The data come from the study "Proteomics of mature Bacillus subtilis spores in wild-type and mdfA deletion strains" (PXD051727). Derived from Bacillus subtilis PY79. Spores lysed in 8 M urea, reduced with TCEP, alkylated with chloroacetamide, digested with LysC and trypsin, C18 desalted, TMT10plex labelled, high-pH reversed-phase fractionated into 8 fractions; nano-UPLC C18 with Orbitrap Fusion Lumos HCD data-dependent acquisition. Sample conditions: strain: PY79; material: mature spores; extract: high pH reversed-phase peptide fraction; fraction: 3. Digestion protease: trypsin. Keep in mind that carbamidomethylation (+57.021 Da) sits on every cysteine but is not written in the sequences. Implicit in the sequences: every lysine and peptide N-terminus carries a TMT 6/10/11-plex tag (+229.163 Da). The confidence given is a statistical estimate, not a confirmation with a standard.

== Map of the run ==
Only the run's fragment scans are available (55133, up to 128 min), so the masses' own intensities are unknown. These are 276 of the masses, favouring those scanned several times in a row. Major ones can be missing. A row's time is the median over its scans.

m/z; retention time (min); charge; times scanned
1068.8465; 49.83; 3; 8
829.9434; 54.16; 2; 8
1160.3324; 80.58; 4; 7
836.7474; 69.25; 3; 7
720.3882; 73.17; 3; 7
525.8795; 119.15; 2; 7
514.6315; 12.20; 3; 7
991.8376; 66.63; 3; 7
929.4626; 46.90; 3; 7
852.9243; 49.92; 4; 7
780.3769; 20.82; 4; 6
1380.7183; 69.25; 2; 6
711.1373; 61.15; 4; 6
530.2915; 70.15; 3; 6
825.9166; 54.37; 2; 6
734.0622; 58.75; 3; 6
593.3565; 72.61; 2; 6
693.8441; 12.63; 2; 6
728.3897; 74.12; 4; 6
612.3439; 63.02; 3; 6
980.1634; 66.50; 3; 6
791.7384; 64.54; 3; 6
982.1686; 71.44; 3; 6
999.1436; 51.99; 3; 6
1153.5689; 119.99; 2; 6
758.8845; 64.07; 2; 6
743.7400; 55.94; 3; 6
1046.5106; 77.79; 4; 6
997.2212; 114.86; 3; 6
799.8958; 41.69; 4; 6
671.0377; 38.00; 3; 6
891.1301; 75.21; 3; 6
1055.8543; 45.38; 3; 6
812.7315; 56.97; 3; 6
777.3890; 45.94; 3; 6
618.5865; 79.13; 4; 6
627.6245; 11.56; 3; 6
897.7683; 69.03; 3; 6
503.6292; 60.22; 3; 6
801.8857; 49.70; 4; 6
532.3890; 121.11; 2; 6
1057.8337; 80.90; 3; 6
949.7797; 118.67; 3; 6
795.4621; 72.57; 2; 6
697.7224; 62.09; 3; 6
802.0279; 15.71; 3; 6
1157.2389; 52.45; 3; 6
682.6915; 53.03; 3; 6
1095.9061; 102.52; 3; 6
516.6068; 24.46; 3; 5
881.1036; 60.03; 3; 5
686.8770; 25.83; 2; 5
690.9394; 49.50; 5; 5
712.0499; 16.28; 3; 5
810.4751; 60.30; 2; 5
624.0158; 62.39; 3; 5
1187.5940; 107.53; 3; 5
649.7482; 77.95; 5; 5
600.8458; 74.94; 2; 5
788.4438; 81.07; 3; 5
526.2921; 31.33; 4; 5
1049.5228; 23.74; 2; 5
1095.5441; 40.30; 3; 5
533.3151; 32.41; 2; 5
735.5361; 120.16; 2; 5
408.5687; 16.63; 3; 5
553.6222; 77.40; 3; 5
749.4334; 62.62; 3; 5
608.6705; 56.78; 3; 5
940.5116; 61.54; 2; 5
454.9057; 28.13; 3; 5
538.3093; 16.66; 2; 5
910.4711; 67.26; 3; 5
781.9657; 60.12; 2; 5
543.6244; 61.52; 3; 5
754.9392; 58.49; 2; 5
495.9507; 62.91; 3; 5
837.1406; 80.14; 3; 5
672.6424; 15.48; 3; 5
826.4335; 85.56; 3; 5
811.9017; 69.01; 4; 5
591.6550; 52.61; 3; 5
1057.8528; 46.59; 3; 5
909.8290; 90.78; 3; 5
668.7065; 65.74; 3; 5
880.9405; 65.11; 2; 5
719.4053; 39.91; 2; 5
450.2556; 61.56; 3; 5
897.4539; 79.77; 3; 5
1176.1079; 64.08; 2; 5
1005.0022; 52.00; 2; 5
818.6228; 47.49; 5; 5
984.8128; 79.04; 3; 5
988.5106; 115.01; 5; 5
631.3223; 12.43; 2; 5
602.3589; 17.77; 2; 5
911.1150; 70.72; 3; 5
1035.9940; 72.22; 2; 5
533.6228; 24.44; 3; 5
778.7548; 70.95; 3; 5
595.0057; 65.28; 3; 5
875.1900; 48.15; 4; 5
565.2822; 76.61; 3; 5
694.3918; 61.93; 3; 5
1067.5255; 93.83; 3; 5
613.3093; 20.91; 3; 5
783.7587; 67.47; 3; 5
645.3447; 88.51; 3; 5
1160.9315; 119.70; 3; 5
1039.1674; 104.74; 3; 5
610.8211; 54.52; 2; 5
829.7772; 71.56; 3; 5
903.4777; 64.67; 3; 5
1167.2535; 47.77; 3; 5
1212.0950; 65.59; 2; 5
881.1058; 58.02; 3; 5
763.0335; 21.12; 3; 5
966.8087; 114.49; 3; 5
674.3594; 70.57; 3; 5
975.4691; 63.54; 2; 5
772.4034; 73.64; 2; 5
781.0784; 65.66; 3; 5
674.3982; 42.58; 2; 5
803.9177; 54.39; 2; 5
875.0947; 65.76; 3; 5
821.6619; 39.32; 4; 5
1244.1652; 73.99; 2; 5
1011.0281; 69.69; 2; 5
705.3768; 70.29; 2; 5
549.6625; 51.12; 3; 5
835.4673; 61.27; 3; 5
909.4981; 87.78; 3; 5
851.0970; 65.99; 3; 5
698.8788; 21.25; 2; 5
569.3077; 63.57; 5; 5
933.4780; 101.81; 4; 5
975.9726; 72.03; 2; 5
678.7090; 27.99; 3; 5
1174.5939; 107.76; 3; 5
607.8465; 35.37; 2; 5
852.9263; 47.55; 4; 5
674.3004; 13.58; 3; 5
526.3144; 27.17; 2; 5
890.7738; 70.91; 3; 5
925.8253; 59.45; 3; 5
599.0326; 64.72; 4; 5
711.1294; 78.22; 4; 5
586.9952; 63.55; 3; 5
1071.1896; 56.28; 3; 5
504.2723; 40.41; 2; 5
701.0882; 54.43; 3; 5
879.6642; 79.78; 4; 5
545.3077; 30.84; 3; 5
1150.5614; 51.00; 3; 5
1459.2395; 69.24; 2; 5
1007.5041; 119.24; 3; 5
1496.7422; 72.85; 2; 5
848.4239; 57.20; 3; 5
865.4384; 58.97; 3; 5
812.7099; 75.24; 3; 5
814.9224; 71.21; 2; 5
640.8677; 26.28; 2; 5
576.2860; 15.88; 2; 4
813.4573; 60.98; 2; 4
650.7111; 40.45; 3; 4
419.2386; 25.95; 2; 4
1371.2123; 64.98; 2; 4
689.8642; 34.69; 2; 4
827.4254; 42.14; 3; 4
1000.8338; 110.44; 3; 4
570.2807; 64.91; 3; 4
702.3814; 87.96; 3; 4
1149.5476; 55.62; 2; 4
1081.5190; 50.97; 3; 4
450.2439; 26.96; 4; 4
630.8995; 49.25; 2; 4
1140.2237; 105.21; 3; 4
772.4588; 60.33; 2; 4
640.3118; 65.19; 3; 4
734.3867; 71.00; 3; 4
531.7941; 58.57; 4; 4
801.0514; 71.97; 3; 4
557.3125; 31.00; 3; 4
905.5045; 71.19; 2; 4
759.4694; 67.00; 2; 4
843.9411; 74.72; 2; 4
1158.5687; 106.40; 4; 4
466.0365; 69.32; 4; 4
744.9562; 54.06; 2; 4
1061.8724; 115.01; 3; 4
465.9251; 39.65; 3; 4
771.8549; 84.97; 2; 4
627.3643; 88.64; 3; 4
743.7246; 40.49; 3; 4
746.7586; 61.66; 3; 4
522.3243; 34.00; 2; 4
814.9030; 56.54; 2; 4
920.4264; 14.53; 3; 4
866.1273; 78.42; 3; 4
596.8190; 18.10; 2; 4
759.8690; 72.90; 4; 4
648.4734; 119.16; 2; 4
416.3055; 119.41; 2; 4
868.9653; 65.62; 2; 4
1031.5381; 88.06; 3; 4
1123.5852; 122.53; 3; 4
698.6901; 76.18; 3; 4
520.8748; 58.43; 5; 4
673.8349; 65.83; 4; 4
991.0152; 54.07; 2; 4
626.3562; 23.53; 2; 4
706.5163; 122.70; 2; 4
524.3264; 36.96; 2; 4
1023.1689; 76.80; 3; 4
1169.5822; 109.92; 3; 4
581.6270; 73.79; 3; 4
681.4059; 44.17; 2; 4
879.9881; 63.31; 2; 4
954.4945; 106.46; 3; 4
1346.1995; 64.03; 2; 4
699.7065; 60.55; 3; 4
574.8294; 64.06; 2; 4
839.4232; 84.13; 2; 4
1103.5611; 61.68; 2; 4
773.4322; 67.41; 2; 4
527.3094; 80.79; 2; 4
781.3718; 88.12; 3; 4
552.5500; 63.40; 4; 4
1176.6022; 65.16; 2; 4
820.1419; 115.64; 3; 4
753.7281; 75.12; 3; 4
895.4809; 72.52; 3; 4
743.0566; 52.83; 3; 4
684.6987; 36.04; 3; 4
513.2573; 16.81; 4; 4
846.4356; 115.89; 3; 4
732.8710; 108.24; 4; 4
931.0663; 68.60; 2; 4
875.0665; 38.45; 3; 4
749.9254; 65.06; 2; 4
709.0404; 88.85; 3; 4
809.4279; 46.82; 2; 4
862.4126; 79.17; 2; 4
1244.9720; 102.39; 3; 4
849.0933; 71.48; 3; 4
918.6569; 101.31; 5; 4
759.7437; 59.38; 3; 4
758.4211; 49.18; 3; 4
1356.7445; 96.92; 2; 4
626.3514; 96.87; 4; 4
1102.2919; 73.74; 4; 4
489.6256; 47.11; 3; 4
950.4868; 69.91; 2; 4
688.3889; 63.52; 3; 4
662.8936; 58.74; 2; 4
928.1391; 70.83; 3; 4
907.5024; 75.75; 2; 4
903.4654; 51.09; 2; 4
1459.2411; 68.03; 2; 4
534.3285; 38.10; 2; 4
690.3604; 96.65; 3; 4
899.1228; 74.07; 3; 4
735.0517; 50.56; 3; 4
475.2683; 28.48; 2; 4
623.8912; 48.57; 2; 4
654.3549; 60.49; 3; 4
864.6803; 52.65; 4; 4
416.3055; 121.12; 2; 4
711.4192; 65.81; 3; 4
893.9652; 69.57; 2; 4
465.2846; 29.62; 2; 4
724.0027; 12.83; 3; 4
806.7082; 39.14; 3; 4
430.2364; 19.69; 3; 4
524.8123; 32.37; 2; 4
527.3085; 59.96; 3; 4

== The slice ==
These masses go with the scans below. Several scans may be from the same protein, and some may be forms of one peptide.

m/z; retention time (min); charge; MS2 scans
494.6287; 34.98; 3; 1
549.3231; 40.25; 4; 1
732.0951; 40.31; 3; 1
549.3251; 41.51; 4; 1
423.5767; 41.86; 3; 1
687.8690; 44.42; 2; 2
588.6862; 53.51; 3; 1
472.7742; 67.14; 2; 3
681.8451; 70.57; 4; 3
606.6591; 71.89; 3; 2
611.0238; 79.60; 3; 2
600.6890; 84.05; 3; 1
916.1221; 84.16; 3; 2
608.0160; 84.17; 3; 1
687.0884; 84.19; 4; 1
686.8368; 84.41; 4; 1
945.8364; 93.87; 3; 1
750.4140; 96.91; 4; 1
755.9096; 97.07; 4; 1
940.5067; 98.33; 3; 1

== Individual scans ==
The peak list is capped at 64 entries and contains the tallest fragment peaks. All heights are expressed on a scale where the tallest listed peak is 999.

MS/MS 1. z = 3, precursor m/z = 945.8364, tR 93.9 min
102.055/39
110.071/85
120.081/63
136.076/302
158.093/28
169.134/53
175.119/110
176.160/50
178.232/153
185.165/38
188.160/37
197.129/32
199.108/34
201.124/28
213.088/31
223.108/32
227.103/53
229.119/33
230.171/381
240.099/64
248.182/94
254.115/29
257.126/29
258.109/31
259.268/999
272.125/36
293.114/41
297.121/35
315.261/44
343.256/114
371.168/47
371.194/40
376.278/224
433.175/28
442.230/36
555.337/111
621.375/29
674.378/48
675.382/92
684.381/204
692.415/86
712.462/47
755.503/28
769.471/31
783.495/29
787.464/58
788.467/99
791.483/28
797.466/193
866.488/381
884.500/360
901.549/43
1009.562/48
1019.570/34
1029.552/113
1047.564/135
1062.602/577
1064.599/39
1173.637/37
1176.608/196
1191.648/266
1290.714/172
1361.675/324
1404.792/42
Leading candidate: LPDELSYEQGALVEP(ox)SAVALYAVR (confidence 70%); else another sequence or form (confidence 30%)
Assigned peaks:
mz,ion
102.055,immonium E
136.076,immonium Y
158.093,y1-NH3
175.119,y1
201.124,int(LS)
213.088,int(PD)
229.119,int(VE)
230.171,cleaved tag
240.099,int(EQ-H2O)
254.115,int(P(ox)SA-H2O)
257.126,int(QGA)
258.109,int(EQ)
272.125,int(P(ox)SA)
293.114,int(YE)
315.261,a1
343.256,b1
371.194,int(P(ox)SAV)
442.230,int(P(ox)SAVA)
555.337,b3
621.375,y5
675.382,y6-NH3
684.381,b4
692.415,y6
769.471,a5
791.483,y7
797.466,b5
866.488,b6-H2O
884.500,b6
1019.570,a7
1029.552,b7-H2O
1047.564,b7
1062.602,y10
1173.637,y11-H2O
1176.608,b8
1191.648,y11
1290.714,y12

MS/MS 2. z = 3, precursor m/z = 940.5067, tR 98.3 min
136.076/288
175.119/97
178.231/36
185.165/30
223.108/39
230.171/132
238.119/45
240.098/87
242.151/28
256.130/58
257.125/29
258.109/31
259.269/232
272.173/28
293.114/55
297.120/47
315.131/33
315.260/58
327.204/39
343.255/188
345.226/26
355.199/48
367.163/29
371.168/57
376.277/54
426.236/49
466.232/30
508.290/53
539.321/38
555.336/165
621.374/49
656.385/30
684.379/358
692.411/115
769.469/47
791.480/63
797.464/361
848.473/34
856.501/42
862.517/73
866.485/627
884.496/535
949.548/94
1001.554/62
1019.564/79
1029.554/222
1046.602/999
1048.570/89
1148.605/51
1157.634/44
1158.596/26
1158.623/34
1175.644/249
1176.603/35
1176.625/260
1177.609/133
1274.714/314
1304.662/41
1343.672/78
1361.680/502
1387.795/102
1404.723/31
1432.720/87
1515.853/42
Leading candidate: LPDELSYEQGALVEPSAVALYAVR (confidence 99%)
Assigned peaks:
mz,ion
136.076,immonium Y
175.119,y1
230.171,cleaved tag
238.119,int(PSA-H2O)
240.098,int(EQ-H2O)
242.151,int(GAL)
256.130,int(PSA)
257.125,int(QGA)
258.109,int(EQ)
293.114,int(YE)
297.120,int(EQG-H2O)
315.131,int(EQG)
315.260,a1
343.255,b1
345.226,y3
355.199,int(PSAV)
426.236,int(PSAVA)
508.290,y4
539.321,int(PSAVAL)
555.336,b3
621.374,y5
656.385,a4
684.379,b4
692.411,y6
769.469,a5
791.480,y7
797.464,b5
856.501,a6
862.517,y8
866.485,b6-H2O
884.496,b6
949.548,y9
1029.554,b7-H2O
1046.602,y10
1148.605,a8
1157.634,y11-H2O
1158.596,b8-H2O
1158.623,y11-NH3
1175.644,y11
1176.603,b8
1274.714,y12
1304.662,b9
1343.672,b10-H2O
1361.680,b10
1387.795,y13
1404.723,a11
1432.720,b11
1515.853,y15

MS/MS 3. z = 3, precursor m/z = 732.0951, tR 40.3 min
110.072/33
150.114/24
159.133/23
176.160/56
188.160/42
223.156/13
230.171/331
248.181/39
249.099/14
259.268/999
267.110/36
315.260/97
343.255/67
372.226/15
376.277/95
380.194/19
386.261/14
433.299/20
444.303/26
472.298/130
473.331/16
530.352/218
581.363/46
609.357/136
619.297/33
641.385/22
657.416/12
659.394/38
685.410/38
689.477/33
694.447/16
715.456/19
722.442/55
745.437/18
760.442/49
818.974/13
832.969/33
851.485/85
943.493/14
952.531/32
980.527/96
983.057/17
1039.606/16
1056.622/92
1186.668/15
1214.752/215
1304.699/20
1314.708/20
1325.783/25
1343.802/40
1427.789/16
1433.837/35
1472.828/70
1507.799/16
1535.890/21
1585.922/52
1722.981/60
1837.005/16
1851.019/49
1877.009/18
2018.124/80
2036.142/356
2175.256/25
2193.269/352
Leading candidate: IEHIEEPKTEPGK (confidence 99%)
Assigned peaks:
mz,ion
110.072,immonium H
230.171,cleaved tag
315.260,a1
343.255,b1
376.277,y1
380.194,int(EHI)
433.299,y2
444.303,a2
472.298,b2
530.352,y3
581.363,a3
609.357,b3
641.385,y4-H2O
659.394,y4
685.410,int(EPKT)
694.447,a4
722.442,b4
760.442,y5
832.969,b10^2
851.485,b5
952.531,a6
980.527,b6
1214.752,y7
1325.783,y8-H2O
1343.802,y8
1472.828,y9
1535.890,b9
1585.922,y10
1722.981,y11

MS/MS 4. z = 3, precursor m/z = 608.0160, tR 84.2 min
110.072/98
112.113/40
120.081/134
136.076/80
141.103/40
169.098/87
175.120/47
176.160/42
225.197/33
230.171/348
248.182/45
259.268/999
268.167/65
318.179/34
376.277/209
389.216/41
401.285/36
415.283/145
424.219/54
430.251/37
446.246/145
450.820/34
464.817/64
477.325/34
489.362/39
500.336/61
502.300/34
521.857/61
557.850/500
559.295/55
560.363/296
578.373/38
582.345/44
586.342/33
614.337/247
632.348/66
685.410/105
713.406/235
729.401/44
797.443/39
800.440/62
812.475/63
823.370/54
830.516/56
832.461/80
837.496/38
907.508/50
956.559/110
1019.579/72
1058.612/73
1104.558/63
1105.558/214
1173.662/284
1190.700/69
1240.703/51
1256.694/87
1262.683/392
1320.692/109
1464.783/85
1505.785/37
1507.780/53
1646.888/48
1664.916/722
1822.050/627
Leading candidate: AEELGAIIVDPSK + a sodium ion in place of a proton (+21.982 Da) (site open) (confidence 35%); else another sequence or form (confidence 65%)
Assigned peaks:
mz,ion
230.171,cleaved tag
376.277,y1
430.251,b2
559.295,b3
560.363,y3
729.401,b5
800.440,b6
1262.683,b10
1822.050,precursor

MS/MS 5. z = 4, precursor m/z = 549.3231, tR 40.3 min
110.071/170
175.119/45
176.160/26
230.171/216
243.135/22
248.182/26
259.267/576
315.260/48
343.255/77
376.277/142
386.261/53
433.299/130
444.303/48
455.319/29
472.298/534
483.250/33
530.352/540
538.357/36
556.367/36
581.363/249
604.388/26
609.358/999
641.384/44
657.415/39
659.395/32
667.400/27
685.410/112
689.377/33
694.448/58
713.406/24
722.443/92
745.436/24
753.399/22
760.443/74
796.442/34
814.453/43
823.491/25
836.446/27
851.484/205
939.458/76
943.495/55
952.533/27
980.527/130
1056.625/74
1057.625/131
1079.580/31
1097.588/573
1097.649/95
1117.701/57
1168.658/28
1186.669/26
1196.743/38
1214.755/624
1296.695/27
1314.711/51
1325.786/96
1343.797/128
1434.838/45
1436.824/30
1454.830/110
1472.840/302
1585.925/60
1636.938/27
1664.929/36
The same neutral mass as scan 3, at another charge and at about the same time. Recurring here: scan 3's y2, y3, y4, y5, y7, y8, y9 and y10.
Leading candidate: IEHIEEPKTEPGK (confidence 99%)
Assigned peaks:
mz,ion
110.071,immonium H
230.171,cleaved tag
243.135,int(IE)
315.260,a1
343.255,b1
376.277,y1
433.299,y2
444.303,a2
455.319,int(PK)
472.298,b2
530.352,y3
538.357,int(PKT-H2O)
556.367,int(PKT)
581.363,a3
609.358,b3
641.384,y4-H2O
659.395,y4
685.410,int(EPKT)
694.448,a4
713.406,int(EEPK)
722.443,b4
760.443,y5
823.491,a5
851.484,b5
952.533,a6
980.527,b6
1097.649,precursor^2
1117.701,y6
1196.743,y7-H2O
1214.755,y7
1325.786,y8-H2O
1343.797,y8
1434.838,b8
1454.830,y9-H2O
1472.840,y9
1585.925,y10
1636.938,a10
1664.929,b10

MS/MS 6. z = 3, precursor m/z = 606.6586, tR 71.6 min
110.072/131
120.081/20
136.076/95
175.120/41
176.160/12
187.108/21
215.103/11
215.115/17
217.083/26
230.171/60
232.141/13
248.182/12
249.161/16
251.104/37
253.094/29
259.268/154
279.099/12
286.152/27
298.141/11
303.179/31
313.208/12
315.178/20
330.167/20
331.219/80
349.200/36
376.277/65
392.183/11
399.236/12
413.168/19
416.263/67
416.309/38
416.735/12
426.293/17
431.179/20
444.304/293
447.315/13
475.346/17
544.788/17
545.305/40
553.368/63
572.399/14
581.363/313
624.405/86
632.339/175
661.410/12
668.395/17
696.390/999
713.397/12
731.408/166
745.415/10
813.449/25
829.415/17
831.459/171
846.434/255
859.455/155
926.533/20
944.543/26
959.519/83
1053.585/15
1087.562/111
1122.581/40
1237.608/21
Leading candidate: TIHDYIDVSEIAGR (confidence 99%)
Assigned peaks:
mz,ion
110.072,immonium H
136.076,immonium Y
175.120,y1
187.108,int(VS)
215.103,int(DV)
215.115,y2-NH3
217.083,int(SE)
230.171,cleaved tag
232.141,y2
251.104,int(DY-CO)
253.094,int(HD)
279.099,int(DY)
286.152,y3-NH3
303.179,y3
330.167,int(SEI)
331.219,b1
392.183,int(DYI)
399.236,y4-NH3
416.263,y4
416.309,a2
426.293,b2-H2O
431.179,int(DVSE)
444.304,b2
545.305,y5
553.368,a3
581.363,b3
632.339,y6
668.395,a4
696.390,b4
713.397,y7-H2O
731.408,y7
829.415,y8-NH3
831.459,a5
846.434,y8
859.455,b5
959.519,y9
1087.562,b7
1122.581,y10
1237.608,y11

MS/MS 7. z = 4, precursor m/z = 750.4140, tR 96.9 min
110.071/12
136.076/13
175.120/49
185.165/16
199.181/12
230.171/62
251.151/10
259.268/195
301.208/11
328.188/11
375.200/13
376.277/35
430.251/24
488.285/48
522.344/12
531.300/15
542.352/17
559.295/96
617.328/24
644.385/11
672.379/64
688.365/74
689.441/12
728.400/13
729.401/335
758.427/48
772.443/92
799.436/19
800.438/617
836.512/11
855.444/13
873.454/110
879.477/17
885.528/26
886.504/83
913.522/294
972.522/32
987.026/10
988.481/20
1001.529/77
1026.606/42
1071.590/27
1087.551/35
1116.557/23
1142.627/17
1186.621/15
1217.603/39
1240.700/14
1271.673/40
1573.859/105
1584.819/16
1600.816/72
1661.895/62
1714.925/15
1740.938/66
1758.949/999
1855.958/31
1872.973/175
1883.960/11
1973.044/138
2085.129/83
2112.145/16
Leading candidate: AEELGAIIVDPSKTDDVVAEIAER (confidence 99%)
Assigned peaks:
mz,ion
175.120,y1
230.171,cleaved tag
301.208,b1
328.188,int(IVD)
375.200,y3
430.251,b2
488.285,y4
531.300,a3
542.352,int(PSK)
559.295,b3
617.328,y5
644.385,a4
672.379,b4
688.365,y6
729.401,b5
758.427,int(PSKTD)
772.443,a6
800.438,b6
873.454,int(PSKTDD)
885.528,a7
886.504,y8
913.522,b7
987.026,y16^2
1001.529,y9
1026.606,b8
1116.557,y10
1217.603,y11
1240.700,b10
1661.895,y13
1740.938,y14-H2O
1758.949,y14
1855.958,y15-H2O
1973.044,y16

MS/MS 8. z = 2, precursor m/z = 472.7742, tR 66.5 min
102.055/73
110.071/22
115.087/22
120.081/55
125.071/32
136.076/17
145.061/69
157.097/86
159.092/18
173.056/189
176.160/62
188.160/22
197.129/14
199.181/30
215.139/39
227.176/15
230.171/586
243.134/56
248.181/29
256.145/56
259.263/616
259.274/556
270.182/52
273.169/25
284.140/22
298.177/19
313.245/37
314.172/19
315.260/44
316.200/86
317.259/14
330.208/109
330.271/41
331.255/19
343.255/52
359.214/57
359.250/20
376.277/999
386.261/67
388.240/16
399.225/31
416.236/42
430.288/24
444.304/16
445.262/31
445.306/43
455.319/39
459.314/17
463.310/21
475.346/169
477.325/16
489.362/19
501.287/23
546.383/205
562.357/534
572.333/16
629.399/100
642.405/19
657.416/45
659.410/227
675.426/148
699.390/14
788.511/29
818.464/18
Leading candidate: unassigned

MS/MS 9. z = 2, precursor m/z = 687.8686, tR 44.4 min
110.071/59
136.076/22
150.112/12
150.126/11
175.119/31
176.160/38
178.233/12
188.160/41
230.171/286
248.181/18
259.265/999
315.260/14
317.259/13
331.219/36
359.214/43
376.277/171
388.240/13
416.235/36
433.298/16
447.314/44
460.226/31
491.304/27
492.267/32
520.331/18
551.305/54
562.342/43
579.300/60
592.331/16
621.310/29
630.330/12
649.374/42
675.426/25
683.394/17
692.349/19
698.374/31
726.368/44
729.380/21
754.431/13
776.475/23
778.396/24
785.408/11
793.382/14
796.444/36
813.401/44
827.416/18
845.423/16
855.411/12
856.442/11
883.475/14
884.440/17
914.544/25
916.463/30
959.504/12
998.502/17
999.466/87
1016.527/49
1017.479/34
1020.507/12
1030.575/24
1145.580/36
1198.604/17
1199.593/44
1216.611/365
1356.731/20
Leading candidate: EGYFSADK (confidence 95%)
Assigned peaks:
mz,ion
136.076,immonium Y
230.171,cleaved tag
331.219,a1
359.214,b1
376.277,y1
388.240,a2
416.235,b2
491.304,y2
551.305,a3
562.342,y3
579.300,b3
649.374,y4
698.374,a4
726.368,b4
785.408,a5
796.444,y5
813.401,b5
856.442,a6
884.440,b6
959.504,y6
999.466,b7
1016.527,y7

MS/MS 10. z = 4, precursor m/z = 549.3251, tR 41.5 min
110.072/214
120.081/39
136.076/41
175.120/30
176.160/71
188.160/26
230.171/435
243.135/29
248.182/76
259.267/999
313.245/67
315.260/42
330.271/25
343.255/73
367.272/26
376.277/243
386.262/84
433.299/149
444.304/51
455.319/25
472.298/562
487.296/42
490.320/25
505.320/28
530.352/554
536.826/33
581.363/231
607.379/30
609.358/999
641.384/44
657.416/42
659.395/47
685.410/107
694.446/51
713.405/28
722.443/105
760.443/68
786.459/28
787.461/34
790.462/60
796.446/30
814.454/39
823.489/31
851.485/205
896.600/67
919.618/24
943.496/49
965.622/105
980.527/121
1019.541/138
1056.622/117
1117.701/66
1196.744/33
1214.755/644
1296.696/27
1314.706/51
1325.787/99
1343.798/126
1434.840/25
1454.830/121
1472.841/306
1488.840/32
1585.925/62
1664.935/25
Same neutral mass as scan 3, at another charge. Recurring here: that scan's y2, y3, y4, y5, y7, y8, y9 and y10.
Leading candidate: IEHIEEPKTEPGK (confidence 99%)
Assigned peaks:
mz,ion
110.072,immonium H
230.171,cleaved tag
243.135,int(IE)
315.260,a1
343.255,b1
376.277,y1
433.299,y2
444.304,a2
455.319,int(PK)
472.298,b2
530.352,y3
581.363,a3
609.358,b3
641.384,y4-H2O
659.395,y4
685.410,int(EPKT)
694.446,a4
713.405,int(EEPK)
722.443,b4
760.443,y5
823.489,a5
851.485,b5
980.527,b6
1117.701,y6
1196.744,y7-H2O
1214.755,y7
1325.787,y8-H2O
1343.798,y8
1434.840,b8
1454.830,y9-H2O
1472.841,y9
1585.925,y10
1664.935,b10

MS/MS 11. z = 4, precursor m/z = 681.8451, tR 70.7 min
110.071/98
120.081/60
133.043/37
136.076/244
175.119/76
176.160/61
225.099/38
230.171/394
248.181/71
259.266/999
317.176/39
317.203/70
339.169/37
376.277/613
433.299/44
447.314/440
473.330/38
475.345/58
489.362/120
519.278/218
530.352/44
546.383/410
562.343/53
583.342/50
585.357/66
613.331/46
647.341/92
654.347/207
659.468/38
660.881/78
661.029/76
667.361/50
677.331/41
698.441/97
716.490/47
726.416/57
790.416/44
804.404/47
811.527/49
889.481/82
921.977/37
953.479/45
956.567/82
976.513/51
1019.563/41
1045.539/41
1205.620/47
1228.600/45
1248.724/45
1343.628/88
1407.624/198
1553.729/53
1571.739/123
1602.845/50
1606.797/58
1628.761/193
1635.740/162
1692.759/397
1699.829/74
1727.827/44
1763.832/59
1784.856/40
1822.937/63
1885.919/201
Leading candidate: M(ox)YHLYSHN(deam)DLDGVGCGIVAK (confidence 95%)
Assigned peaks:
mz,ion
110.071,immonium H
133.043,immonium C(cam)
136.076,immonium Y
230.171,cleaved tag
339.169,b3^2
376.277,y1
447.314,y2
546.383,y3
613.331,b3-CH4SO
659.468,y4
677.331,b3
716.490,y5
726.416,b4-CH4SO
790.416,b4
889.481,b5-CH4SO
953.479,b5
976.513,b6-CH4SO
1228.600,b8-CH4SO
1343.628,b9-CH4SO
1407.624,b9
1571.739,b11-CH4SO
1628.761,b12-CH4SO
1635.740,b11
1692.759,b12
1727.827,b13-CH4SO
1784.856,b14-CH4SO

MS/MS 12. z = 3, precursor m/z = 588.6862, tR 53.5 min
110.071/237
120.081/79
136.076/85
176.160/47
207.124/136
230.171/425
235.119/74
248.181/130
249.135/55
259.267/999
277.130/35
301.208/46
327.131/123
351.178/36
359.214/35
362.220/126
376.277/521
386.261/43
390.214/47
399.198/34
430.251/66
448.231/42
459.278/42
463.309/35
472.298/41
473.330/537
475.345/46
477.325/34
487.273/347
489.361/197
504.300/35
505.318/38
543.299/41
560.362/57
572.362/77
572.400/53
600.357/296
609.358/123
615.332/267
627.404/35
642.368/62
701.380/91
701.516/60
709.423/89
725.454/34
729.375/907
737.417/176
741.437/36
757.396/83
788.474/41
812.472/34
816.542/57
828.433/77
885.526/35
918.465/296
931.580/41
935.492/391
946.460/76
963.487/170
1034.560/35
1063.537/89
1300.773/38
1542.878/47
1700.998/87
Leading candidate: GAEIHPNDIVIK (confidence 98%)
Assigned peaks:
mz,ion
110.071,immonium H
230.171,cleaved tag
327.131,int(PND)
376.277,y1
459.278,a3
487.273,b3
489.361,y2
505.318,y7-H2O^2
572.362,a4
600.357,b4
701.516,y4
709.423,a5
737.417,b5
816.542,y5
1063.537,b8

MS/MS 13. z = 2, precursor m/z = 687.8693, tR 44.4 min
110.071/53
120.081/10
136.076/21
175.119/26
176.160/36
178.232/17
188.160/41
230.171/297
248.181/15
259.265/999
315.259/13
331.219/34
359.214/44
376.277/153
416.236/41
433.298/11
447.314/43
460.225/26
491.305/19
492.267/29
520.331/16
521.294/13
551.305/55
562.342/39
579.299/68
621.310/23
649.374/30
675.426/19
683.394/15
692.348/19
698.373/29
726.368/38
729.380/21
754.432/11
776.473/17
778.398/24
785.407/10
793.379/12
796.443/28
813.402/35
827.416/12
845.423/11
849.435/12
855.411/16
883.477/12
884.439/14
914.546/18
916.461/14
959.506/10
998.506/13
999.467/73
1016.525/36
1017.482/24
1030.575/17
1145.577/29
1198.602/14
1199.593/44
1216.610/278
Same precursor as scan 9 and at about the same time. Shared peaks include scan 9's b7, y1, y2, y3, y4, y5, y6 and y7.
Leading candidate: EGYFSADK (confidence 95%)
Assigned peaks:
mz,ion
120.081,immonium F
136.076,immonium Y
230.171,cleaved tag
331.219,a1
359.214,b1
376.277,y1
416.236,b2
491.305,y2
551.305,a3
562.342,y3
579.299,b3
649.374,y4
698.373,a4
726.368,b4
785.407,a5
796.443,y5
813.402,b5
884.439,b6
959.506,y6
999.467,b7
1016.525,y7

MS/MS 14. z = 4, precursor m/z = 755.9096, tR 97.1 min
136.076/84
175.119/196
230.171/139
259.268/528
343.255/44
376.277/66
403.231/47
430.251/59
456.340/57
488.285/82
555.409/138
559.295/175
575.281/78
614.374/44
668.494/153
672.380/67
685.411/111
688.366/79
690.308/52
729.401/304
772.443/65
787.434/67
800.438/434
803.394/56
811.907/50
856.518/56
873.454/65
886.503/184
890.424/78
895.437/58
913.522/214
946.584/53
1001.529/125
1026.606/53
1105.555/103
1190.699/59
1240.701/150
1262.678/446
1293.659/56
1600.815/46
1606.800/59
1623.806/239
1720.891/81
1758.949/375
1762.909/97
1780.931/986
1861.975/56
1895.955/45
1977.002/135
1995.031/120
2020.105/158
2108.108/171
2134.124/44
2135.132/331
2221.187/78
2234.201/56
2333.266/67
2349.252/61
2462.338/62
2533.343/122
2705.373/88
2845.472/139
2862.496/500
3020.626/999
Against scan 7, this peptide measures about 21.98 Da heavier. Shared peaks include that scan's b7, b8, y1, y4, y6, y8, y9 and y14. Shifted by that mass: scan 7's b10 to 1262.678, y16 to 1995.031.
Leading candidate: AEELGAIIVDPSKTDDVVAEIAER and a sodium ion in place of a proton (+21.982 Da), position not fixed by the fragments (confidence 90%)
Assigned peaks:
mz,ion
175.119,y1
230.171,cleaved tag
430.251,b2
488.285,y4
559.295,b3
672.380,b4
688.366,y6
729.401,b5
772.443,a6
787.434,y7
800.438,b6
873.454,int(PSKTDD)
886.503,y8
913.522,b7
1001.529,y9
1026.606,b8
1262.678,b10
1758.949,y14
1895.955,y15
1977.002,y16-H2O
1995.031,y16
2020.105,b15
2108.108,y17
2135.132,b16
2221.187,y18
2234.201,b17
2333.266,b18
2349.252,y20
2462.338,y21
2533.343,b20
3020.626,precursor

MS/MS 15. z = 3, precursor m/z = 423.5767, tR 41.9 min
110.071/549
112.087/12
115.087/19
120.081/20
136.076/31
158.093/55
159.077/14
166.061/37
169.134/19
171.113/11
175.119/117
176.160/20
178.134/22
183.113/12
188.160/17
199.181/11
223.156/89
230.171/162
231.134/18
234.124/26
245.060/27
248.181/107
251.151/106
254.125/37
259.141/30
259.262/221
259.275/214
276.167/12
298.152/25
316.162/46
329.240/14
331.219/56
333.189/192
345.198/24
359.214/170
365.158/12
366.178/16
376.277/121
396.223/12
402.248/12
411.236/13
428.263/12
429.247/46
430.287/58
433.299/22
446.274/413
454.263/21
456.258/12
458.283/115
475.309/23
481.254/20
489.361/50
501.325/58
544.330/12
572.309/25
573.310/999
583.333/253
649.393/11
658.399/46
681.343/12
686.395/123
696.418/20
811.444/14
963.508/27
Leading candidate: EVDIHLGTR (confidence 99%)
Assigned peaks:
mz,ion
110.071,immonium H
112.087,immonium R-NH3
158.093,y1-NH3
159.077,int(GT)
171.113,int(LG)
175.119,y1
223.156,int(IH-CO)
230.171,cleaved tag
251.151,int(IH)
259.141,y2-NH3
276.167,y2
316.162,y3-NH3
331.219,a1
333.189,y3
359.214,b1
366.178,int(DIH)
428.263,y4-H2O
429.247,y4-NH3
430.287,a2
446.274,y4
458.283,b2
573.310,b3
583.333,y5
658.399,a4
686.395,b4
696.418,y6
811.444,y7

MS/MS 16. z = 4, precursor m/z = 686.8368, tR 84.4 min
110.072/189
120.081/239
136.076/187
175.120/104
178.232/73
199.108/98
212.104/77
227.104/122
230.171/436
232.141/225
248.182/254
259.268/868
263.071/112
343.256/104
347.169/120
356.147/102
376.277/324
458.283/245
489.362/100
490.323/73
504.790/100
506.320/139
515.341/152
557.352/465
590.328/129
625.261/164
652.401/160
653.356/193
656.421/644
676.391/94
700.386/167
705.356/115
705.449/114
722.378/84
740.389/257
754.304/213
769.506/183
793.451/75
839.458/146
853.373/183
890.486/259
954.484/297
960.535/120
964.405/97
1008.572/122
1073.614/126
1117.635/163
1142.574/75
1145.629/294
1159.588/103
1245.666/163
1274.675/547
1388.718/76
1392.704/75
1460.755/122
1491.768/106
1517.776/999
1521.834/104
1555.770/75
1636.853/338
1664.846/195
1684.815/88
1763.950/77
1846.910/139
Leading candidate: TALHLNEHEWGFVQVEYDDGR (confidence 99%)
Assigned peaks:
mz,ion
110.072,immonium H
120.081,immonium F
136.076,immonium Y
175.120,y1
230.171,cleaved tag
232.141,y2
347.169,y3
504.790,b7^2
515.341,b3
625.261,y5
652.401,b4
754.304,y6
853.373,y7
964.405,y8-NH3
1008.572,b7
1117.635,a8
1145.629,b8
1274.675,b9
1460.755,b10
1517.776,b11
1636.853,a12
1664.846,b12

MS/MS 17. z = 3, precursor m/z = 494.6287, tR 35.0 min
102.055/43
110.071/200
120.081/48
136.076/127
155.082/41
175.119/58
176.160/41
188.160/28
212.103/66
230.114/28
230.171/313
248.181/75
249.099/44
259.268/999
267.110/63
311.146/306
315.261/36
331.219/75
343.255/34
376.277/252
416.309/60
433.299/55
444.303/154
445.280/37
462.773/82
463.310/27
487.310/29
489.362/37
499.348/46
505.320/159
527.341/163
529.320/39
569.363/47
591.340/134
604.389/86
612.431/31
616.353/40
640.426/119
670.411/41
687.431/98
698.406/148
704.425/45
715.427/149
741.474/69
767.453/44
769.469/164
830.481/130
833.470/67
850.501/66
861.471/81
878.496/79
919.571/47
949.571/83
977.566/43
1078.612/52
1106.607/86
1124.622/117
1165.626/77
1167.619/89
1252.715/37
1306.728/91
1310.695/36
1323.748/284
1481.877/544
Leading candidate: IRSEYVEK (confidence 99%)
Assigned peaks:
mz,ion
102.055,immonium E
136.076,immonium Y
230.171,cleaved tag
315.261,a1
343.255,b1
376.277,y1
487.310,y2-H2O
505.320,y2
569.363,b3-NH3
604.389,y3
698.406,b4-NH3
715.427,b4
767.453,y4
850.501,a5
861.471,b5-NH3
878.496,b5
949.571,a6
977.566,b6
1078.612,a7
1106.607,b7
1481.877,precursor

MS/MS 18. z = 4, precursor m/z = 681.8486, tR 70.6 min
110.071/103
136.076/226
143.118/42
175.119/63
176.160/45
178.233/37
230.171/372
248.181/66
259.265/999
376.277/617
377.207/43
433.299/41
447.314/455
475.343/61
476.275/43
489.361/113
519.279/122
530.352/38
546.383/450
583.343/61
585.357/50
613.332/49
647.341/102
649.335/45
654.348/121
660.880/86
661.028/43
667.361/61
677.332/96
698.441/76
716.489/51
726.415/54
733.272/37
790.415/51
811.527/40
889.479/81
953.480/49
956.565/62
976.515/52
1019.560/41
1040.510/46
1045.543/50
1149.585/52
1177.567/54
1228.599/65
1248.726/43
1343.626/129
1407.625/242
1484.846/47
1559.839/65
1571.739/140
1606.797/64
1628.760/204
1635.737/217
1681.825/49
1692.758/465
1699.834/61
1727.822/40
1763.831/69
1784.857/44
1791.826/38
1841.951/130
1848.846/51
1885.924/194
The same precursor as scan 11 and at about the same time. The peaks in common include scan 11's b5, b9, b11, b12, y1, y2, y3 and y5.
Leading candidate: M(ox)YHLYSHN(deam)DLDGVGCGIVAK (confidence 75%); else M(ox)YHLYSHNDLDGVGCGIVAK at M+1 (confidence 15%); else another sequence or form (confidence 10%)
A deamidated peptide is hard to tell from a heavier isotope of the unmodified one.
Assigned peaks for the leading candidate:
mz,ion
110.071,immonium H
136.076,immonium Y
230.171,cleaved tag
376.277,y1
377.207,b1
447.314,y2
476.275,b2-CH4SO
546.383,y3
613.332,b3-CH4SO
649.335,a3
677.332,b3
716.489,y5
726.415,b4-CH4SO
790.415,b4
889.479,b5-CH4SO
953.480,b5
976.515,b6-CH4SO
1040.510,b6
1177.567,b7
1228.599,b8-CH4SO
1343.626,b9-CH4SO
1407.625,b9
1571.739,b11-CH4SO
1628.760,b12-CH4SO
1635.737,b11
1692.758,b12
1727.822,b13-CH4SO
1763.831,a13
1784.857,b14-CH4SO
1791.826,b13
1848.846,b14

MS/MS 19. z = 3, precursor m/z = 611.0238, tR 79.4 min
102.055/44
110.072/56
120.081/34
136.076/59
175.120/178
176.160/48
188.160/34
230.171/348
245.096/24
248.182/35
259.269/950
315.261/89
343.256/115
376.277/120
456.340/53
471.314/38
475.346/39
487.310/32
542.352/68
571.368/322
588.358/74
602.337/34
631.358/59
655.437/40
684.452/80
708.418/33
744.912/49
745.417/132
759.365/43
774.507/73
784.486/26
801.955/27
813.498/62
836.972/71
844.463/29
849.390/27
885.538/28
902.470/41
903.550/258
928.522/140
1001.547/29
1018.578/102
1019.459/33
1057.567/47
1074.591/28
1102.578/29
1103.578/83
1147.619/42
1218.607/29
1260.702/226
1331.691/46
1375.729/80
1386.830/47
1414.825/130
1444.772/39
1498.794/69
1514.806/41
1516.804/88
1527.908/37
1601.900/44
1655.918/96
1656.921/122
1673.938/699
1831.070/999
Leading candidate: LLDLEDEKIER (confidence 99%)
Assigned peaks:
mz,ion
102.055,immonium E
175.120,y1
230.171,cleaved tag
315.261,a1
343.256,b1
456.340,b2
571.368,b3
602.337,int(DEK)
684.452,b4
744.912,y10^2
774.507,y4
813.498,b5
885.538,y5-H2O
903.550,y5
928.522,b6
1001.547,y6-NH3
1018.578,y6
1057.567,b7
1147.619,y7
1260.702,y8
1375.729,y9
1386.830,a8
1414.825,b8
1527.908,b9
1831.070,precursor

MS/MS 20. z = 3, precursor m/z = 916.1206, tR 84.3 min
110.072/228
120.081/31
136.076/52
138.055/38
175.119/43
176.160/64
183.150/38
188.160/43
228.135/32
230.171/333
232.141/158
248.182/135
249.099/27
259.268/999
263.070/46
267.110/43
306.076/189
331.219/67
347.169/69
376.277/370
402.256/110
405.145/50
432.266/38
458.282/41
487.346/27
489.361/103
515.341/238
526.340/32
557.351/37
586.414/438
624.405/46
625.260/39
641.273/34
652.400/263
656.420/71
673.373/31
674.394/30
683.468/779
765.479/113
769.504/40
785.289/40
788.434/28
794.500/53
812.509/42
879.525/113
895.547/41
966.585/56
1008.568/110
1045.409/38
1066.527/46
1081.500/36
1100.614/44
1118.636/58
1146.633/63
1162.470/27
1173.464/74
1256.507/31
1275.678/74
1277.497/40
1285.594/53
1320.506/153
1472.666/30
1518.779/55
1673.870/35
Leading candidate: TALHLNEHEWGFVQVEYDDGR at M+2 (confidence 85%); else TALHLNEHEWGFVQ(deam)VEYDDGR at M+1 (confidence 15%)
A deamidated peptide is hard to tell from a heavier isotope of the unmodified one.
Assigned peaks for the leading candidate:
mz,ion
110.072,immonium H
120.081,immonium F
136.076,immonium Y
175.119,y1
230.171,cleaved tag
232.141,y2
331.219,b1
347.169,y3
402.256,b2
487.346,a3
515.341,b3
624.405,a4
625.260,y5
652.400,b4
765.479,b5
879.525,b6
1008.568,b7

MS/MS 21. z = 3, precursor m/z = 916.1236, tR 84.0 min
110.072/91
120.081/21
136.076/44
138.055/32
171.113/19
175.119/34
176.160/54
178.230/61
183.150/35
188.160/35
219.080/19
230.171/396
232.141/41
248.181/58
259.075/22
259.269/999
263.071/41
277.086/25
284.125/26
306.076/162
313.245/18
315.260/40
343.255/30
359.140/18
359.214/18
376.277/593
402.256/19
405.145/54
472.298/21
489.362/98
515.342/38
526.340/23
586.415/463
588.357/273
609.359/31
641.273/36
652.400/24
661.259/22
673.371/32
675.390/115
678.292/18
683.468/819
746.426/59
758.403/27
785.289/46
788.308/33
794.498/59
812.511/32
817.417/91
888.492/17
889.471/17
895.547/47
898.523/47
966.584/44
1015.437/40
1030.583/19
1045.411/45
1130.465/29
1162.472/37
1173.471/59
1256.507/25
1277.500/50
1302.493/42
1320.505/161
Leading candidate: no reliable match

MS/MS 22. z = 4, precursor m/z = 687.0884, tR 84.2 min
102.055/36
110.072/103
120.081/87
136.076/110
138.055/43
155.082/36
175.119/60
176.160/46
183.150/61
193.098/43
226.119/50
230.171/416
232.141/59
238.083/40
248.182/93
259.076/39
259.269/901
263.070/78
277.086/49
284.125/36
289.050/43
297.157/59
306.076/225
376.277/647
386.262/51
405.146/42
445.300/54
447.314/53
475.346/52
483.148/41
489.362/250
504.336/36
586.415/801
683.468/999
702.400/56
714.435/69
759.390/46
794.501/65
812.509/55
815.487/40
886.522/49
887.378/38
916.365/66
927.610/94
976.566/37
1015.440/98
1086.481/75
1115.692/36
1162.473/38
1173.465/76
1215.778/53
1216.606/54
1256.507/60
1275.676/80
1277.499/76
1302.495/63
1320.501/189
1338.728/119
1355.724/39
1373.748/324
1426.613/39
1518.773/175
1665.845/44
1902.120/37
Leading candidate: not identified

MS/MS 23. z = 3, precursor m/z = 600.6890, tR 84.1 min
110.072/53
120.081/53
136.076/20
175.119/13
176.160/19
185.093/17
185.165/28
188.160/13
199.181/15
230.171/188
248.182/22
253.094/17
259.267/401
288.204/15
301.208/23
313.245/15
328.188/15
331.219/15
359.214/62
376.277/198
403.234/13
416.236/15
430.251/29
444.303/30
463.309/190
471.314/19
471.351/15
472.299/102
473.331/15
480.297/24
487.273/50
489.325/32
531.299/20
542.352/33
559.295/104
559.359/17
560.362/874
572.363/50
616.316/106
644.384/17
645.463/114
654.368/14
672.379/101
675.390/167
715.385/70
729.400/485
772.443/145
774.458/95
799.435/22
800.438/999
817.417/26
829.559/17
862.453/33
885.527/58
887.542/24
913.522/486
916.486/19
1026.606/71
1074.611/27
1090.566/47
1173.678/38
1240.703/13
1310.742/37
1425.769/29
Against scan 7, this peptide measures about 1198.58 Da lighter. Recurring here: that scan's b2, b3, b4, b5, b6, b7, b8 and b10. Moved by the same mass: scan 7's y13 to 463.309 (y2 here), y14 to 560.362 (y3 here), y16 to 774.458 (y5 here).
Leading candidate: AEELGAIIVDPSK (confidence 99%)
Assigned peaks:
mz,ion
185.093,int(PS)
230.171,cleaved tag
301.208,b1
328.188,int(IVD)
376.277,y1
430.251,b2
463.309,y2
531.299,a3
542.352,y3-H2O
559.295,b3
560.362,y3
644.384,a4
654.368,b4-H2O
672.379,b4
675.390,y4
729.400,b5
772.443,a6
774.458,y5
800.438,b6
885.527,a7
887.542,y6
913.522,b7
1026.606,b8
1240.703,b10

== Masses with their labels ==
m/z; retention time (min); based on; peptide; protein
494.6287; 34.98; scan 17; IRSEYVEK; ytoA
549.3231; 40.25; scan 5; IEHIEEPKTEPGK; bdhA
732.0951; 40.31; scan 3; IEHIEEPKTEPGK; bdhA
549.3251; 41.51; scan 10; IEHIEEPKTEPGK; bdhA
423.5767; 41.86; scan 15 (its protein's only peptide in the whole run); EVDIHLGTR; cdaS (rests on one peptide)
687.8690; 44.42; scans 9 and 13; EGYFSADK; bdhA
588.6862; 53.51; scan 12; GAEIHPNDIVIK; bdhA
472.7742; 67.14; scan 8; not assigned; -
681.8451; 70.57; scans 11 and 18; M(ox)YHLYSHN(deam)DLDGVGCGIVAK; nrnB
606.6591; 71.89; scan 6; TIHDYIDVSEIAGR; nrnB
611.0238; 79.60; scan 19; LLDLEDEKIER; nrnB
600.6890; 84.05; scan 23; AEELGAIIVDPSK; bdhA
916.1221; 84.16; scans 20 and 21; TALHLNEHEWGFVQVEYDDGR at M+2; nrnB
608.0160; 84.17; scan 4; AEELGAIIVDPSK with a sodium ion in place of a proton (+21.982 Da) (unlocalised) (only a guess); bdhA, if the peptide is right
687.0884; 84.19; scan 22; not assigned; -
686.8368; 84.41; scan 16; TALHLNEHEWGFVQVEYDDGR; nrnB
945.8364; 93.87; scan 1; LPDELSYEQGALVEP(ox)SAVALYAVR (uncertain); bdhA, if the peptide is right
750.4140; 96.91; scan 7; AEELGAIIVDPSKTDDVVAEIAER; bdhA
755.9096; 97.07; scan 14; AEELGAIIVDPSKTDDVVAEIAER + a sodium ion in place of a proton (+21.982 Da) (site open); bdhA
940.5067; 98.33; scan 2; LPDELSYEQGALVEPSAVALYAVR; bdhA

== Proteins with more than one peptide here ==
- Scans 2, 3, 5, 7, 9, 10, 12, 13, 14 and 23: 6 peptides of (R,R)-butanediol dehydrogenase (bdhA, O34788). These scans cover residues 14-26, 139-162, 209-232, 272-283 and 306-313 of its 346 residues. Scans 1 and 4 may belong here too.
- Scans 6, 11, 16, 18, 19 and 20: 4 peptides of Oligoribonuclease NrnB (nrnB, O31824). These scans cover residues 1-20, 90-110, 195-205 and 264-277 of its 399 residues.